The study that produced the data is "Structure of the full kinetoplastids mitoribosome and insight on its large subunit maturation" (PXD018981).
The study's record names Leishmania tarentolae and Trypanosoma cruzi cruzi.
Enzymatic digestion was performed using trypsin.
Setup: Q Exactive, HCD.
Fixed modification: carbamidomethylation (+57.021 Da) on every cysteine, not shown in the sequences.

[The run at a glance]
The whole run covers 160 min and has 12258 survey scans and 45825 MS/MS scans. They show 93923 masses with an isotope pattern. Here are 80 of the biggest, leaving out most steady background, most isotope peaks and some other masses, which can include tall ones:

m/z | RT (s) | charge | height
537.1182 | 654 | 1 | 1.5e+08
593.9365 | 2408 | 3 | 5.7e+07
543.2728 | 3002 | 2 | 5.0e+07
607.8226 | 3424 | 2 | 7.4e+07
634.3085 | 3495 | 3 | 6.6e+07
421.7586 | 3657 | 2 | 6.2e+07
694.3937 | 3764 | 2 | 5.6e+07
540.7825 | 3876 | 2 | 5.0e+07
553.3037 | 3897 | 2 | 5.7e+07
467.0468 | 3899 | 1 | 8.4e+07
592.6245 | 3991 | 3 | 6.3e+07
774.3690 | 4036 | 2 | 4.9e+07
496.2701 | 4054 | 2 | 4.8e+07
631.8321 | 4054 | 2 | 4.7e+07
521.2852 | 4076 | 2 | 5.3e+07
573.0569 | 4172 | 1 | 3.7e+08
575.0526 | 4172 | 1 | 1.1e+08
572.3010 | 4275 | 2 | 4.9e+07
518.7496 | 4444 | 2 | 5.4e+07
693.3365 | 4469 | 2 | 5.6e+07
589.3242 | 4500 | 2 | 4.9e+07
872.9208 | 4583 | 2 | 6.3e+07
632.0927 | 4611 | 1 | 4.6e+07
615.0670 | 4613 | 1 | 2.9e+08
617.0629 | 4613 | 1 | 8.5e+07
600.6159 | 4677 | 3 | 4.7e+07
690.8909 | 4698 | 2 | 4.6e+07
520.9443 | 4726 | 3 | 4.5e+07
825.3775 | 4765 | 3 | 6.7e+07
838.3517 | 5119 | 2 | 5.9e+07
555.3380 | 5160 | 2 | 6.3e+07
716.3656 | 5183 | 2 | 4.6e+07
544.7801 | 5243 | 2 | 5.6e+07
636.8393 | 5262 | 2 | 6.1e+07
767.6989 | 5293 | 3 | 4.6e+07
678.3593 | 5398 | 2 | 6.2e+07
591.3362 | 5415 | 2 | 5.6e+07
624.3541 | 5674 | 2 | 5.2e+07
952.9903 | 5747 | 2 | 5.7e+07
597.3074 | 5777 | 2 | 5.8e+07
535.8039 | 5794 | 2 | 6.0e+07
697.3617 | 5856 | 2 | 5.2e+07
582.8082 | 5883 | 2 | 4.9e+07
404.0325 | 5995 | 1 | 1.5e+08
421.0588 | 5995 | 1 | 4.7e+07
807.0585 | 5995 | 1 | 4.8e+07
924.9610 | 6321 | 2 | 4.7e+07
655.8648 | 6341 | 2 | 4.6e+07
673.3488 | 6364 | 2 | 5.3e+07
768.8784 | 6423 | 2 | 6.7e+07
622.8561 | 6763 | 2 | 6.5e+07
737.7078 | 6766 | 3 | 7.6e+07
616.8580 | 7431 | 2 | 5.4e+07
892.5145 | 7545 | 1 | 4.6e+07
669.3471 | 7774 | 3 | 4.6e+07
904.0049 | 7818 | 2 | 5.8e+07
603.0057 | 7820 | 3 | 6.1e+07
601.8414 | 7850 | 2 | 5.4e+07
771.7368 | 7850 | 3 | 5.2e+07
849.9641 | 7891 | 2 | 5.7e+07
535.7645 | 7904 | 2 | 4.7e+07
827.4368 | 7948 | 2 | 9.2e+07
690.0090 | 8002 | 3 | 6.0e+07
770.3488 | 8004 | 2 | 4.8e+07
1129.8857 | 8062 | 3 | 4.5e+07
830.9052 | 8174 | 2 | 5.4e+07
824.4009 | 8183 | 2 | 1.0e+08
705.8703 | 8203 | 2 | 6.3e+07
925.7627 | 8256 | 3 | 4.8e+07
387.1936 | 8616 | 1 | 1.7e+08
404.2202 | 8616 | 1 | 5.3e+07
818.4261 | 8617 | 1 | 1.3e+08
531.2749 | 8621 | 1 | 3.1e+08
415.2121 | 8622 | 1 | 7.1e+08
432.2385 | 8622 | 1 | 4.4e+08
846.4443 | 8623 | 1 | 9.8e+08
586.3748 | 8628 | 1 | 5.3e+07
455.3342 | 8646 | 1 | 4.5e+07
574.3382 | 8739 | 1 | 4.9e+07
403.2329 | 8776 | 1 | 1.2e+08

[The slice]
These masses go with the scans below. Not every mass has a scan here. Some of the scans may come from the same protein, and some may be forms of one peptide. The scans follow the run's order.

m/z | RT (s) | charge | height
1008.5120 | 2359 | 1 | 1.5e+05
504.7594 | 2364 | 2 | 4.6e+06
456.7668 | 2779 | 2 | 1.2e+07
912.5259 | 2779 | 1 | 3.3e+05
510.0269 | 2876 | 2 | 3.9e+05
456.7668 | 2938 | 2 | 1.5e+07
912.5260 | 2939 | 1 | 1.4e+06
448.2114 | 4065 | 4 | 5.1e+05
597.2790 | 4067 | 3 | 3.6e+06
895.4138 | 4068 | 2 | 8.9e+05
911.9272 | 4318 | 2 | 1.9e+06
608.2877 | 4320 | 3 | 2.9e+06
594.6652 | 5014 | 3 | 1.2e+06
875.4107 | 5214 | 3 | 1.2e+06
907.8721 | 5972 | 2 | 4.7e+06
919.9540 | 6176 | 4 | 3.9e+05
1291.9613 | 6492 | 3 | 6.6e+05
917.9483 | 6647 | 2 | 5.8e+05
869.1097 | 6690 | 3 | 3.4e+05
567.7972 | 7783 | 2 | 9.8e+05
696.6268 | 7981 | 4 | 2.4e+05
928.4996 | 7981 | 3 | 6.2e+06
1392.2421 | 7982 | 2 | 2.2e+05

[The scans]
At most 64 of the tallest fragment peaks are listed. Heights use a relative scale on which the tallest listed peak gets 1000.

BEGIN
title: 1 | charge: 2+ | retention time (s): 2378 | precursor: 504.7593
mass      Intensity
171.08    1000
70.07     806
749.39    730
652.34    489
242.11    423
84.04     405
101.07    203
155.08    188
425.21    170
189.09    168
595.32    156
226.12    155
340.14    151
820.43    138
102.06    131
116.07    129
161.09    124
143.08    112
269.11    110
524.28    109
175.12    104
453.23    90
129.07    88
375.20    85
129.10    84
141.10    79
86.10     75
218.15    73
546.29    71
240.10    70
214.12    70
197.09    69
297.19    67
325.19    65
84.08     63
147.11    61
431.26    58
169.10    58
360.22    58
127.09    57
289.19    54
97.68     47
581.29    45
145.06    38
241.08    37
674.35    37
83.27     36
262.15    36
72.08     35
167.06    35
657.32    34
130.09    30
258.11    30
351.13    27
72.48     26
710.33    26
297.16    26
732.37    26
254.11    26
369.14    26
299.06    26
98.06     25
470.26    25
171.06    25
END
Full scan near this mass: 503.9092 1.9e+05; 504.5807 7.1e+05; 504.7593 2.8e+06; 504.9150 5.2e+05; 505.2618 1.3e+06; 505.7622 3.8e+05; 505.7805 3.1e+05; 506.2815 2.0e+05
Ranked matches:
1. STAPGAVYSR (0.99)
From: TRUD domain-containing protein (LtaPh_1112700, A0A640KAZ6)
Peak assignments: y1 at 175.12, y2 at 262.15, y3 at 425.21, y4 at 524.28, y5 at 595.32, y6 at 652.34, y7 at 749.39, y7^2 at 375.20, y8 at 820.43, b2 at 189.09, y7-NH3 at 732.37, b2-H2O at 171.08, b3-H2O at 242.11, a2 at 161.09, internal GA-CO at 101.07, internal PG-CO at 127.09, internal GA at 129.07, internal AP-CO at 141.10, internal PG at 155.08, internal AP at 169.10, internal APG at 226.12, internal APGA at 297.16, internal PGAV at 325.19, immonium P at 70.07, immonium V at 72.08
Probable co-eluting peptide: MHALQEQQDAAAAK, charge 3, m/z 504.58; its peaks: y1 at 147.11, y2 at 218.15, b2 at 269.11, y3 at 289.19, b3 at 340.14, y4 at 360.22, y5 at 431.26, b4 at 453.23, y6 at 546.29, b5 at 581.29, y7 at 674.35, b6 at 710.33

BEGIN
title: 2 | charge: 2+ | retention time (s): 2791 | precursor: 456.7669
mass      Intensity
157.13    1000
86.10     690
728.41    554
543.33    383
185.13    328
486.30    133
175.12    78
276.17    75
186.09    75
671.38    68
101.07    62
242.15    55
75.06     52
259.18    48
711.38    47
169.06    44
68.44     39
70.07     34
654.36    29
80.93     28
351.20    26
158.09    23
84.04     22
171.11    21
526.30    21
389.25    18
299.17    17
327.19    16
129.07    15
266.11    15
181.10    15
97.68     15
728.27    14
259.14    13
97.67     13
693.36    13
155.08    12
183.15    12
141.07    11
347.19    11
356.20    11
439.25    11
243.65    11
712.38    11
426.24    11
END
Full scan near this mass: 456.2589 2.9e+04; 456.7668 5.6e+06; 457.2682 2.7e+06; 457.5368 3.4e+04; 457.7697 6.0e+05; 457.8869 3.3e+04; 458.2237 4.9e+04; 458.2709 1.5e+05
Ranked matches:
1. ALGQGPITR (0.99)
From: TRUD domain-containing protein (LtaPh_1112700, A0A640KAZ6)
Peak assignments: y1 at 175.12, y2 at 276.17, y3 at 389.25, y4 at 486.30, y4^2 at 243.65, y5 at 543.33, y6 at 671.38, y7 at 728.41, b2 at 185.13, b3 at 242.15, y1-NH3 at 158.09, y2-NH3 at 259.14, y5-NH3 at 526.30, y6-NH3 at 654.36, y6-H2O^2 at 327.19, y7-NH3 at 711.38, y7-NH3^2 at 356.20, a2 at 157.13, internal GP at 155.08, internal LG at 171.11, internal GQ at 186.09, internal LGQ at 299.17, immonium P at 70.07, immonium Q-NH3 at 84.04, immonium L/I at 86.10, immonium Q at 101.07

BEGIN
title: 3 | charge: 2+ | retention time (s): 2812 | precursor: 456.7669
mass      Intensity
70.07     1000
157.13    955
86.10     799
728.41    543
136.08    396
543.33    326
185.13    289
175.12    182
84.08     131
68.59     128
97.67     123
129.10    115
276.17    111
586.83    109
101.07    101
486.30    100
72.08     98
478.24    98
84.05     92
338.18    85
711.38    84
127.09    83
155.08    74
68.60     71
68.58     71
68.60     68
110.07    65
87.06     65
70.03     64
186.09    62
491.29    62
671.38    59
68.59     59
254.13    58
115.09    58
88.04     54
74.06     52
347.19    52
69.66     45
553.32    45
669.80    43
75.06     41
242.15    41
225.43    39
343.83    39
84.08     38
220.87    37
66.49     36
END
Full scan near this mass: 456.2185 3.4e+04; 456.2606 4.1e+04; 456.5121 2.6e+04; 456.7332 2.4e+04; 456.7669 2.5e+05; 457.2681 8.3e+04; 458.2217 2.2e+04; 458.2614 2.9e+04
The same precursor as scan 2 and at about the same time. Recurring here: scan 2's b2, b3, y1, y2, y4, y5, y6 and y7.
Ranked matches:
1. ALGQGPITR (0.99)
From: TRUD domain-containing protein (LtaPh_1112700, A0A640KAZ6)
Peak assignments: y1 at 175.12, y2 at 276.17, y4 at 486.30, y5 at 543.33, y6 at 671.38, y7 at 728.41, b2 at 185.13, b3 at 242.15, y7-NH3 at 711.38, a2 at 157.13, internal GP-CO at 127.09, internal GP at 155.08, internal GQ at 186.09, immonium P at 70.07, immonium T at 74.06, immonium Q-NH3 at 84.05, immonium L/I at 86.10, immonium Q at 101.07

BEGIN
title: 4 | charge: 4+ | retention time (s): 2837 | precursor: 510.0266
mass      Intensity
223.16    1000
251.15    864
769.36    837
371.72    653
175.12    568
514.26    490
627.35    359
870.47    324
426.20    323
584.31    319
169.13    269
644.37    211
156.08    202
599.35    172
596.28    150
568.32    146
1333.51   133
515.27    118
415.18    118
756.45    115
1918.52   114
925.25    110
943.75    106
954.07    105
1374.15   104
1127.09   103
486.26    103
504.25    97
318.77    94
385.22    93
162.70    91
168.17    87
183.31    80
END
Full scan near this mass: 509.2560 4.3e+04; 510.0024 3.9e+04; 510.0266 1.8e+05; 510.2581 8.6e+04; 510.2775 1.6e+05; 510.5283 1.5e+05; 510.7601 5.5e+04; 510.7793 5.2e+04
Ranked matches: unidentified

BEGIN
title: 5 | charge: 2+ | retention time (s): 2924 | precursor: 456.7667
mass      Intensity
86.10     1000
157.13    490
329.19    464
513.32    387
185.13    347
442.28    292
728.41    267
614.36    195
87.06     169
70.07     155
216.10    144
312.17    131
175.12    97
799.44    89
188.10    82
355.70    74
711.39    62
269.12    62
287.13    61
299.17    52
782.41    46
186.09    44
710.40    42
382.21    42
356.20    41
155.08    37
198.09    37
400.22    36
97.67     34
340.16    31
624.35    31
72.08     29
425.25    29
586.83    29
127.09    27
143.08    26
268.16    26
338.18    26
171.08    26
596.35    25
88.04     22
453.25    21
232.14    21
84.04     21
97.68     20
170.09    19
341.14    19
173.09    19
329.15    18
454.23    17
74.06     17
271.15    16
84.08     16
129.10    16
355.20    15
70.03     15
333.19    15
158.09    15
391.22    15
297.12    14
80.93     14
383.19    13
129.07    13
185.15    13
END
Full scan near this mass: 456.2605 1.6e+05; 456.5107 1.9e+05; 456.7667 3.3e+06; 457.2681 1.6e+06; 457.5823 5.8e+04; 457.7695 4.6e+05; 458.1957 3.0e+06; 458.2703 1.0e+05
Ranked matches:
1. LANTALPGR (0.99)
From: TRUD domain-containing protein (LtaPh_1112700, A0A640KAZ6)
Peak assignments: y1 at 175.12, y2 at 232.14, y3 at 329.19, y4 at 442.28, y5 at 513.32, y6 at 614.36, y7 at 728.41, y8 at 799.44, b2 at 185.13, b3 at 299.17, b4 at 400.22, y1-NH3 at 158.09, y3-NH3 at 312.17, y4-NH3 at 425.25, y6-H2O at 596.35, y7-H2O at 710.40, y7-NH3 at 711.39, y7-H2O^2 at 355.70, y7-NH3^2 at 356.20, y8-NH3 at 782.41, y8-H2O^2 at 391.22, b4-H2O at 382.21, b4-NH3 at 383.19, b5-H2O at 453.25, b5-NH3 at 454.23, a2 at 157.13, internal PG-CO at 127.09, internal PG at 155.08, internal TA at 173.09, internal AN at 186.09, internal NT-CO at 188.10, internal NT-H2O at 198.09, internal NT at 216.10, internal LPG at 268.16, internal ANT-H2O at 269.12, internal ANT at 287.13, immonium P at 70.07, immonium T at 74.06, immonium L/I at 86.10, immonium N at 87.06

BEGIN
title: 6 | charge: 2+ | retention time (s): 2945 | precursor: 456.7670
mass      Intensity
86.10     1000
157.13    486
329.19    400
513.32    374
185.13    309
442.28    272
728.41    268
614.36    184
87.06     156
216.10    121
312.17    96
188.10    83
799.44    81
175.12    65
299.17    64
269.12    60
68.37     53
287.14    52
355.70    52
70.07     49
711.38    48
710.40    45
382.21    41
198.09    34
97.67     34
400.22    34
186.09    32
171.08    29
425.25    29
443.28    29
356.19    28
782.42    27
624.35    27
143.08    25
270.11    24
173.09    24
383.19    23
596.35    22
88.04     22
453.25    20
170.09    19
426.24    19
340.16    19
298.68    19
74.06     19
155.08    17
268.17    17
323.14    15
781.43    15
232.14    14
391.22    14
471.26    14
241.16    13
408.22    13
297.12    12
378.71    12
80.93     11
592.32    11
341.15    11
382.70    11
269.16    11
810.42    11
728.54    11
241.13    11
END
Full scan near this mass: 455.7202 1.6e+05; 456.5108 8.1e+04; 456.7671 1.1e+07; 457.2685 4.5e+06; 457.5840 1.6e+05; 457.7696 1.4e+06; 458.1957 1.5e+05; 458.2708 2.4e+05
Same precursor as scan 5 and at about the same time. Recurring here: that scan's y1, y2, y3, y4, y5, y6, y7 and y8.
Ranked matches:
1. LANTALPGR (0.99)
From: TRUD domain-containing protein (LtaPh_1112700, A0A640KAZ6)
Peak assignments: y1 at 175.12, y2 at 232.14, y3 at 329.19, y4 at 442.28, y5 at 513.32, y6 at 614.36, y7 at 728.41, y8 at 799.44, b2 at 185.13, b3 at 299.17, b4 at 400.22, b5 at 471.26, y3-NH3 at 312.17, y4-NH3 at 425.25, y6-H2O at 596.35, y6-H2O^2 at 298.68, y7-H2O at 710.40, y7-NH3 at 711.38, y7-H2O^2 at 355.70, y7-NH3^2 at 356.19, y8-H2O at 781.43, y8-NH3 at 782.42, y8-H2O^2 at 391.22, b4-H2O at 382.21, b4-NH3 at 383.19, b5-H2O at 453.25, a2 at 157.13, internal PG at 155.08, internal TA at 173.09, internal AN at 186.09, internal NT-CO at 188.10, internal NT-H2O at 198.09, internal NT at 216.10, internal LPG at 268.17, internal ANT-H2O at 269.12, internal ANT at 287.14, immonium P at 70.07, immonium T at 74.06, immonium L/I at 86.10, immonium N at 87.06

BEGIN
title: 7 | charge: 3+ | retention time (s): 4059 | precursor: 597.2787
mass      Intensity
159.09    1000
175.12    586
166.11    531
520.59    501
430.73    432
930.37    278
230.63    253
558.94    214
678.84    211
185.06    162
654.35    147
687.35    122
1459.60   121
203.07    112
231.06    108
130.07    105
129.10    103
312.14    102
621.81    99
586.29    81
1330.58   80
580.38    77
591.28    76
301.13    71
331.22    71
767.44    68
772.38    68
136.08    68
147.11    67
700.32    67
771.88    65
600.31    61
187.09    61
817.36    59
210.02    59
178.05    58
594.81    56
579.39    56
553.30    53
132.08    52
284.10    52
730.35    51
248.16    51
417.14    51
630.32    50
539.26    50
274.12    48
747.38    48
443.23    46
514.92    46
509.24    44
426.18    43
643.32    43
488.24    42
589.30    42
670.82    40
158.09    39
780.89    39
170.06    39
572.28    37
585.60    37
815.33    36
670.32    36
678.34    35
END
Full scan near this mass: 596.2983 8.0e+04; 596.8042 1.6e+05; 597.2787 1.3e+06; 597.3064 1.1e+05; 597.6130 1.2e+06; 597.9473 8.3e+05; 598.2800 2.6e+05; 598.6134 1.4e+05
Ranked matches:
1. DDWNAGRDLSAEERR (0.99)
From: TRUD domain-containing protein (LtaPh_1112700, A0A640KAZ6)
Peak assignments: y1 at 175.12, y2 at 331.22, y2^2 at 166.11, y3^2 at 230.63, y4 at 589.30, y6 at 747.38, y7^2 at 430.73, y8^2 at 488.24, y10^2 at 594.81, y11^2 at 630.32, y12^2 at 687.35, y13^3 at 520.59, y14^3 at 558.94, b2 at 231.06, b3 at 417.14, b7 at 815.33, b8 at 930.37, b12 at 1330.58, b13 at 1459.60, y1-NH3 at 158.09, y3-NH3 at 443.23, y4-NH3 at 572.28, y5-NH3 at 643.32, y6-NH3 at 730.35, y10-NH3^2 at 586.29, y11-NH3^2 at 621.81, y12-H2O^2 at 678.34, y12-NH3^2 at 678.84, y13-NH3^2 at 771.88, a2 at 203.07, parent-H2O^3 at 591.28, internal WN at 301.13, immonium W at 159.09, y13-NH3^2 isotope at 772.38

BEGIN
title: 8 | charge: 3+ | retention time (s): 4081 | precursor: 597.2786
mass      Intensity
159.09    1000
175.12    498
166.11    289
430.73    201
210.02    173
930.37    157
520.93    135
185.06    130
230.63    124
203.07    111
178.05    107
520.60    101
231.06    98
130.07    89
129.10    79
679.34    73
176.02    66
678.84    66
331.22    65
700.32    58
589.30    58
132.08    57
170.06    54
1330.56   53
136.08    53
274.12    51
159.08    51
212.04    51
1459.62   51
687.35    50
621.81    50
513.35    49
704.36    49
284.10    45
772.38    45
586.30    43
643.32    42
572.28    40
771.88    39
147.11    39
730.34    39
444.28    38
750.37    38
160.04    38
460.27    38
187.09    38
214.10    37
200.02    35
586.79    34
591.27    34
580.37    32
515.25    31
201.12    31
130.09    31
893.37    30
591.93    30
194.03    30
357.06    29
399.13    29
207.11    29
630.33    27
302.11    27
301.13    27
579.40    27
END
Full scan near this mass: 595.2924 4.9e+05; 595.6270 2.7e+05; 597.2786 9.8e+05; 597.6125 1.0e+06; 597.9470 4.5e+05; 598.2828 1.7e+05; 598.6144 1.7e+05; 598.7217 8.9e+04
Same precursor as scan 7 and at about the same time. Shared peaks include scan 7's y2, y2^2, y3^2, y4, y7^2, y11^2, y12^2 and y13^3.
Ranked matches:
1. DDWNAGRDLSAEERR (0.99)
From: TRUD domain-containing protein (LtaPh_1112700, A0A640KAZ6)
Peak assignments: y1 at 175.12, y2 at 331.22, y2^2 at 166.11, y3 at 460.27, y3^2 at 230.63, y4 at 589.30, y7^2 at 430.73, y11^2 at 630.33, y12^2 at 687.35, y13^3 at 520.60, b2 at 231.06, b8 at 930.37, b12 at 1330.56, b13 at 1459.62, y4-NH3 at 572.28, y5-NH3 at 643.32, y6-NH3 at 730.34, y10-NH3^2 at 586.30, y11-NH3^2 at 621.81, y12-NH3^2 at 678.84, y13-NH3^2 at 771.88, b3-H2O at 399.13, a2 at 203.07, parent-H2O^3 at 591.27, internal SA at 159.08, internal LS at 201.12, internal DW-CO at 274.12, internal WN at 301.13, internal DW at 302.11, immonium W at 159.09, y13^3 isotope at 520.93, y12-NH3^2 isotope at 679.34, y13-NH3^2 isotope at 772.38

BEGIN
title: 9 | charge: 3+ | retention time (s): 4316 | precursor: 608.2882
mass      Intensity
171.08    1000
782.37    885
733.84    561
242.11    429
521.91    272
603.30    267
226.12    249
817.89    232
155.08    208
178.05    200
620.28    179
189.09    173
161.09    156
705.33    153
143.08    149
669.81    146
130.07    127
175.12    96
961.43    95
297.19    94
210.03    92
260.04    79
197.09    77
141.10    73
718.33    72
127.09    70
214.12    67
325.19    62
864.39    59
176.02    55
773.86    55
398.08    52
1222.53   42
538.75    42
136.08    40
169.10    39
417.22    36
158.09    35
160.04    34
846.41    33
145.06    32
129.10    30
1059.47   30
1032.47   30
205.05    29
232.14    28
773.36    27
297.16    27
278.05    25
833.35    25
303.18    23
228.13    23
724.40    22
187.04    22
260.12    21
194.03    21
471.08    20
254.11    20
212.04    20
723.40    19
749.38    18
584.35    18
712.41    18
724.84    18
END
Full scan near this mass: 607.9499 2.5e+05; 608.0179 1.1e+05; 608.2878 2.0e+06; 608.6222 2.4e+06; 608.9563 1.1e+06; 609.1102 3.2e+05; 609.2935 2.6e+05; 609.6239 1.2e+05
Compared with scan 1, this peptide measures about 814.34 Da heavier. Shared peaks include scan 1's b2 and y1. Moved by the same mass, divided by the ion's charge: that scan's y7^2 to 782.37 (y14^2 here).
Ranked matches:
1. STAPGAVYSRDDWNAGR (0.99)
From: TRUD domain-containing protein (LtaPh_1112700, A0A640KAZ6)
Peak assignments: y1 at 175.12, y2 at 232.14, y3 at 303.18, y4 at 417.22, y5 at 603.30, y6 at 718.33, y7 at 833.35, y9^2 at 538.75, y10^2 at 620.28, y11^2 at 669.81, y12^2 at 705.33, y13^2 at 733.84, y14^2 at 782.37, y14^3 at 521.91, y15^2 at 817.89, b2 at 189.09, b3 at 260.12, y1-NH3 at 158.09, y9-NH3 at 1059.47, y10-NH3 at 1222.53, y13-H2O^2 at 724.84, y14-H2O^2 at 773.36, y14-NH3^2 at 773.86, b2-H2O at 171.08, b3-H2O at 242.11, a2 at 161.09, internal PG-CO at 127.09, internal AP-CO at 141.10, internal PG at 155.08, internal AP at 169.10, internal APG at 226.12, internal GAV at 228.13, internal APGA at 297.16, internal PGAV at 325.19, immonium Y at 136.08

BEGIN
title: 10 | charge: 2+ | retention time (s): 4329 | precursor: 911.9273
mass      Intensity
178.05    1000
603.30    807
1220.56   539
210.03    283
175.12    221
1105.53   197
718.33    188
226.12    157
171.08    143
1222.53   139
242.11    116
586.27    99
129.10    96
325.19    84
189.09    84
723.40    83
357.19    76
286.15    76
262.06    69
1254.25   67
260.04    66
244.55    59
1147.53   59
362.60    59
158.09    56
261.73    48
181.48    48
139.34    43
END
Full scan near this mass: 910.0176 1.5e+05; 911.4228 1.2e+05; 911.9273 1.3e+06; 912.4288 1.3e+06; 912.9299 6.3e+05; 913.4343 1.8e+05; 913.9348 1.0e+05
Same neutral mass as scan 9, at another charge and at about the same time. The peaks in common include scan 9's b2, y1, y5 and y6.
Ranked matches:
1. STAPGAVYSRDDWNAGR (0.90)
From: TRUD domain-containing protein (LtaPh_1112700, A0A640KAZ6)
Peak assignments: y1 at 175.12, y5 at 603.30, y6 at 718.33, b2 at 189.09, b11 at 1105.53, b12 at 1220.56, y1-NH3 at 158.09, y3-NH3 at 286.15, y5-NH3 at 586.27, y10-NH3 at 1222.53, b2-H2O at 171.08, b3-H2O at 242.11, internal APG at 226.12, internal PGAV at 325.19

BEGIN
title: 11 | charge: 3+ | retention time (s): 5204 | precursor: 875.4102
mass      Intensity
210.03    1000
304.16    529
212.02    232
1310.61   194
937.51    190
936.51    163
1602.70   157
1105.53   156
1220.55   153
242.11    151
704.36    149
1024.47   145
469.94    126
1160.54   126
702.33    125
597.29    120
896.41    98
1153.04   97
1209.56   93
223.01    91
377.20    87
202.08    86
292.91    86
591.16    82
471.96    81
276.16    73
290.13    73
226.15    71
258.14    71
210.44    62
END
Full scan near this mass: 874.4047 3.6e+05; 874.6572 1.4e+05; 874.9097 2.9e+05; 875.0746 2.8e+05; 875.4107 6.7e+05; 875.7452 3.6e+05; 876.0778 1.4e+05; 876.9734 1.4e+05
Ranked matches:
1. STAPGAVYSRDDWNAGRDLSAEER at M+1 (0.60)
2. something else (0.40)
From: TRUD domain-containing protein (LtaPh_1112700, A0A640KAZ6), if the peptide is right
Peak assignments: y2 at 304.16, y6 at 704.36, y12^2 at 702.33, b11 at 1105.53, b12 at 1220.55, b22^2 at 1160.54, y22-NH3^2 at 1209.56, b3-H2O at 242.11

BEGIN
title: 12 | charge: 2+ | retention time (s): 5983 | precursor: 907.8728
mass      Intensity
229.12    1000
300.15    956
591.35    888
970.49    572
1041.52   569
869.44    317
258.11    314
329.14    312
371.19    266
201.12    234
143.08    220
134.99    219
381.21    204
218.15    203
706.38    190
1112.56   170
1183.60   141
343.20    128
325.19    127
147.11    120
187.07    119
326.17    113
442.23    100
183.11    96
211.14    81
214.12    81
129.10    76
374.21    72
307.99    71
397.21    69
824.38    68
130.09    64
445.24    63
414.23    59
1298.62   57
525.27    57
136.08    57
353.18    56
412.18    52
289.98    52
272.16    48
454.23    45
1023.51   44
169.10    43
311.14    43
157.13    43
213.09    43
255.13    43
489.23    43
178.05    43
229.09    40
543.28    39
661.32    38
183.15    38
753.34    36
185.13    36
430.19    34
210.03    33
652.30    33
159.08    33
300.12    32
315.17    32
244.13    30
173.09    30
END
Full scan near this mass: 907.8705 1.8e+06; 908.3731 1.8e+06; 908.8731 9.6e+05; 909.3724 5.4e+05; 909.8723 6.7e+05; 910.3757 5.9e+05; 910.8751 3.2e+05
Ranked matches: no reliable match

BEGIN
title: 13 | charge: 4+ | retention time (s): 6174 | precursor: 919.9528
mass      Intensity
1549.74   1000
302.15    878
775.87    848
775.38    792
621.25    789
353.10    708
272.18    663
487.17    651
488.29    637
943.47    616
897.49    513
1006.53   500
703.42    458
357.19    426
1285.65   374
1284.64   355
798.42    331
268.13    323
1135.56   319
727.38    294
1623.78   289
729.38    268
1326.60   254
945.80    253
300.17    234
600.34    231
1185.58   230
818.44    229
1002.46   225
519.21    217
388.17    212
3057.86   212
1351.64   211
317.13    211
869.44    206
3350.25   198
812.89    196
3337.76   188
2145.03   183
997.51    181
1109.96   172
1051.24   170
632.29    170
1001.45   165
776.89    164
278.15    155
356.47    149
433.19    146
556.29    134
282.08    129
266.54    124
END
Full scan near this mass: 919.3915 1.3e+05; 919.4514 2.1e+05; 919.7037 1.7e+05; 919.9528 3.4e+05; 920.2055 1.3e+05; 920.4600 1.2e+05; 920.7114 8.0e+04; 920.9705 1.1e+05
Ranked matches: no peptide assigned

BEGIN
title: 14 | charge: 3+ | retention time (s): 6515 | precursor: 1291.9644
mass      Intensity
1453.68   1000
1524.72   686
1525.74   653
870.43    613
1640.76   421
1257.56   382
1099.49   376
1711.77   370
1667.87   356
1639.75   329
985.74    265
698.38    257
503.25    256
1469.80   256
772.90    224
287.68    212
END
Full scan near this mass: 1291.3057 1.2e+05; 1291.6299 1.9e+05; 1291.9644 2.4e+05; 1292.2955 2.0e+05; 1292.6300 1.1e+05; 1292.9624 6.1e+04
Ranked matches: no confident match

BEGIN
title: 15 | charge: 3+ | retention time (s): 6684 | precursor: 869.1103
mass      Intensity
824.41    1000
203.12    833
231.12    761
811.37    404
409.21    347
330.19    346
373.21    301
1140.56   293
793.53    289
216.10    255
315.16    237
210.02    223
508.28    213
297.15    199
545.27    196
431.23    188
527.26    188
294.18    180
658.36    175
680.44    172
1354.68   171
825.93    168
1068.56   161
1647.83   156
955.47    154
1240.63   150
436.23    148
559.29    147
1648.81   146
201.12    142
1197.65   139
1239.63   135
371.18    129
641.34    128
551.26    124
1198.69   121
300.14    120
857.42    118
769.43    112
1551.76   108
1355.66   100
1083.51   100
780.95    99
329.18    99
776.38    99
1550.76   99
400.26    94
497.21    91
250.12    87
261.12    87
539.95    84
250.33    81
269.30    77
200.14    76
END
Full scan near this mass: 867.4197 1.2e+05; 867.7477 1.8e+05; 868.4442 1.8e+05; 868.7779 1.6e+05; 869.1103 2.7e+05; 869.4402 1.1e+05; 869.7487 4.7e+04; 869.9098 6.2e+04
Ranked matches:
1. LSTSNVELNVPTNKSTPWEDVFK (0.30)
2. something else (0.70)
From: Putative glycogen synthase kinase 3 (C3747_18g217, A0A2V2XL22, Trypanosoma cruzi), if the peptide is right
Peak assignments: y2 at 294.18, y4 at 508.28, y14 at 1647.83, y14^2 at 824.41, b2 at 201.12

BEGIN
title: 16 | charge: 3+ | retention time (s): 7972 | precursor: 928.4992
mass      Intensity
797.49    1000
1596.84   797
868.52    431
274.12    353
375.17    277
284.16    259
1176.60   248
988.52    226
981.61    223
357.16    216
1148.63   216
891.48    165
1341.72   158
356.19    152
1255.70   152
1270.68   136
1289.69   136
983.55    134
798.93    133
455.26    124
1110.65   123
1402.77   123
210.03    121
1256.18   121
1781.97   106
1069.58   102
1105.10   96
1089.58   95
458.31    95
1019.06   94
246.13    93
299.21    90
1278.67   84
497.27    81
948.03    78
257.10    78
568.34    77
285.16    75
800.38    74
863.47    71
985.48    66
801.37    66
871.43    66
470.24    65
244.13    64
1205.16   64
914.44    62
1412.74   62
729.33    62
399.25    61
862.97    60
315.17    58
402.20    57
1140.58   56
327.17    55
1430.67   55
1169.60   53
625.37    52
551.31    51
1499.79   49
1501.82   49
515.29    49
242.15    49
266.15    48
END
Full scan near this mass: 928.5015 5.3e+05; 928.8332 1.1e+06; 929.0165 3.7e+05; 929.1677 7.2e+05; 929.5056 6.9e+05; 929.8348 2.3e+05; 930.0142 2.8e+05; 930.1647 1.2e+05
Ranked matches:
1. LCTLSATAALGKPSAACELAPLEAVIR (0.99)
From: TRUD domain-containing protein (LtaPh_1112700, A0A640KAZ6)
Peak assignments: y4 at 458.31, y7 at 797.49, y7^2 at 399.25, y8 at 868.52, y9 at 981.61, y10 at 1110.65, y11 at 1270.68, y12 at 1341.72, y14 at 1499.79, y15 at 1596.84, y15^2 at 798.93, y16^2 at 862.97, y17 at 1781.97, y17^2 at 891.48, y18^2 at 948.03, y19^2 at 983.55, y20^2 at 1019.06, y21^2 at 1069.58, y22^2 at 1105.10, y23^2 at 1148.63, y24^2 at 1205.16, y25^2 at 1255.70, b2 at 274.12, b3 at 375.17, b3-H2O at 357.16, b4-H2O at 470.24, b9-H2O at 871.43, b20-NH3^2 at 985.48, a2 at 246.13, internal ALG at 242.15, internal ATA at 244.13, internal LGK at 299.21, internal ATAA at 315.17, internal PSAA at 327.17, y16^2 isotope at 863.47
Probable co-eluting peptide: NVAAVLLSTPTAAMTLQR, charge 2, m/z 929.02; its peaks: b3 at 285.16, b4 at 356.19, b5 at 455.26, b6 at 568.34, y9 at 988.52, y10 at 1089.58, y11 at 1176.60, y12 at 1289.69, y13 at 1402.77

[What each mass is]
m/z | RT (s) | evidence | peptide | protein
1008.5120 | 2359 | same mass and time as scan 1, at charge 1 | STAPGAVYSR | TRUD domain-containing protein (A0A640KAZ6)
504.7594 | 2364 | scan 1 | STAPGAVYSR | TRUD domain-containing protein (A0A640KAZ6)
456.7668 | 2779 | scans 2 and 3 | ALGQGPITR | TRUD domain-containing protein (A0A640KAZ6)
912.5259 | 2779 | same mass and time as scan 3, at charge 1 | ALGQGPITR | TRUD domain-containing protein (A0A640KAZ6)
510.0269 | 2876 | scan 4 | unlabelled | -
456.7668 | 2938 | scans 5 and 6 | LANTALPGR | TRUD domain-containing protein (A0A640KAZ6)
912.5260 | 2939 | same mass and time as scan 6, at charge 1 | LANTALPGR | TRUD domain-containing protein (A0A640KAZ6)
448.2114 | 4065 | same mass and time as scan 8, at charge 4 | DDWNAGRDLSAEERR | TRUD domain-containing protein (A0A640KAZ6)
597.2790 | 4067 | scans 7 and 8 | DDWNAGRDLSAEERR | TRUD domain-containing protein (A0A640KAZ6)
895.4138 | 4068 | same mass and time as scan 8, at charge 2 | DDWNAGRDLSAEERR | TRUD domain-containing protein (A0A640KAZ6)
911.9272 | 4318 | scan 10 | STAPGAVYSRDDWNAGR | TRUD domain-containing protein (A0A640KAZ6)
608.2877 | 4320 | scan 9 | STAPGAVYSRDDWNAGR | TRUD domain-containing protein (A0A640KAZ6)
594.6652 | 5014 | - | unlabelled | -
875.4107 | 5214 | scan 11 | STAPGAVYSRDDWNAGRDLSAEER at M+1 (uncertain) | TRUD domain-containing protein (A0A640KAZ6), if the peptide is right
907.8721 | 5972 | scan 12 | unlabelled | -
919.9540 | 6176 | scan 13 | unlabelled | -
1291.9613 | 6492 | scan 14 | unlabelled | -
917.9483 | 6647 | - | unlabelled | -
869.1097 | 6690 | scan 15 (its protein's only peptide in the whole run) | LSTSNVELNVPTNKSTPWEDVFK (only a guess) | Putative glycogen synthase kinase 3 (A0A2V2XL22), if the peptide is right (rests on one peptide)
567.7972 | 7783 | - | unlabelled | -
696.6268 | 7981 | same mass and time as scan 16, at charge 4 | LCTLSATAALGKPSAACELAPLEAVIR | TRUD domain-containing protein (A0A640KAZ6)
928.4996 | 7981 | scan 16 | LCTLSATAALGKPSAACELAPLEAVIR | TRUD domain-containing protein (A0A640KAZ6)
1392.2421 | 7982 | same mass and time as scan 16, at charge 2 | LCTLSATAALGKPSAACELAPLEAVIR | TRUD domain-containing protein (A0A640KAZ6)

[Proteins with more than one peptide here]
- Scans 1, 2, 3, 5, 6, 7, 8, 9, 10 and 16: 6 peptides of TRUD domain-containing protein (LtaPh_1112700, A0A640KAZ6). These scans cover residues 3-45 and 52-78 of its 618 residues. Scan 11 may belong here too.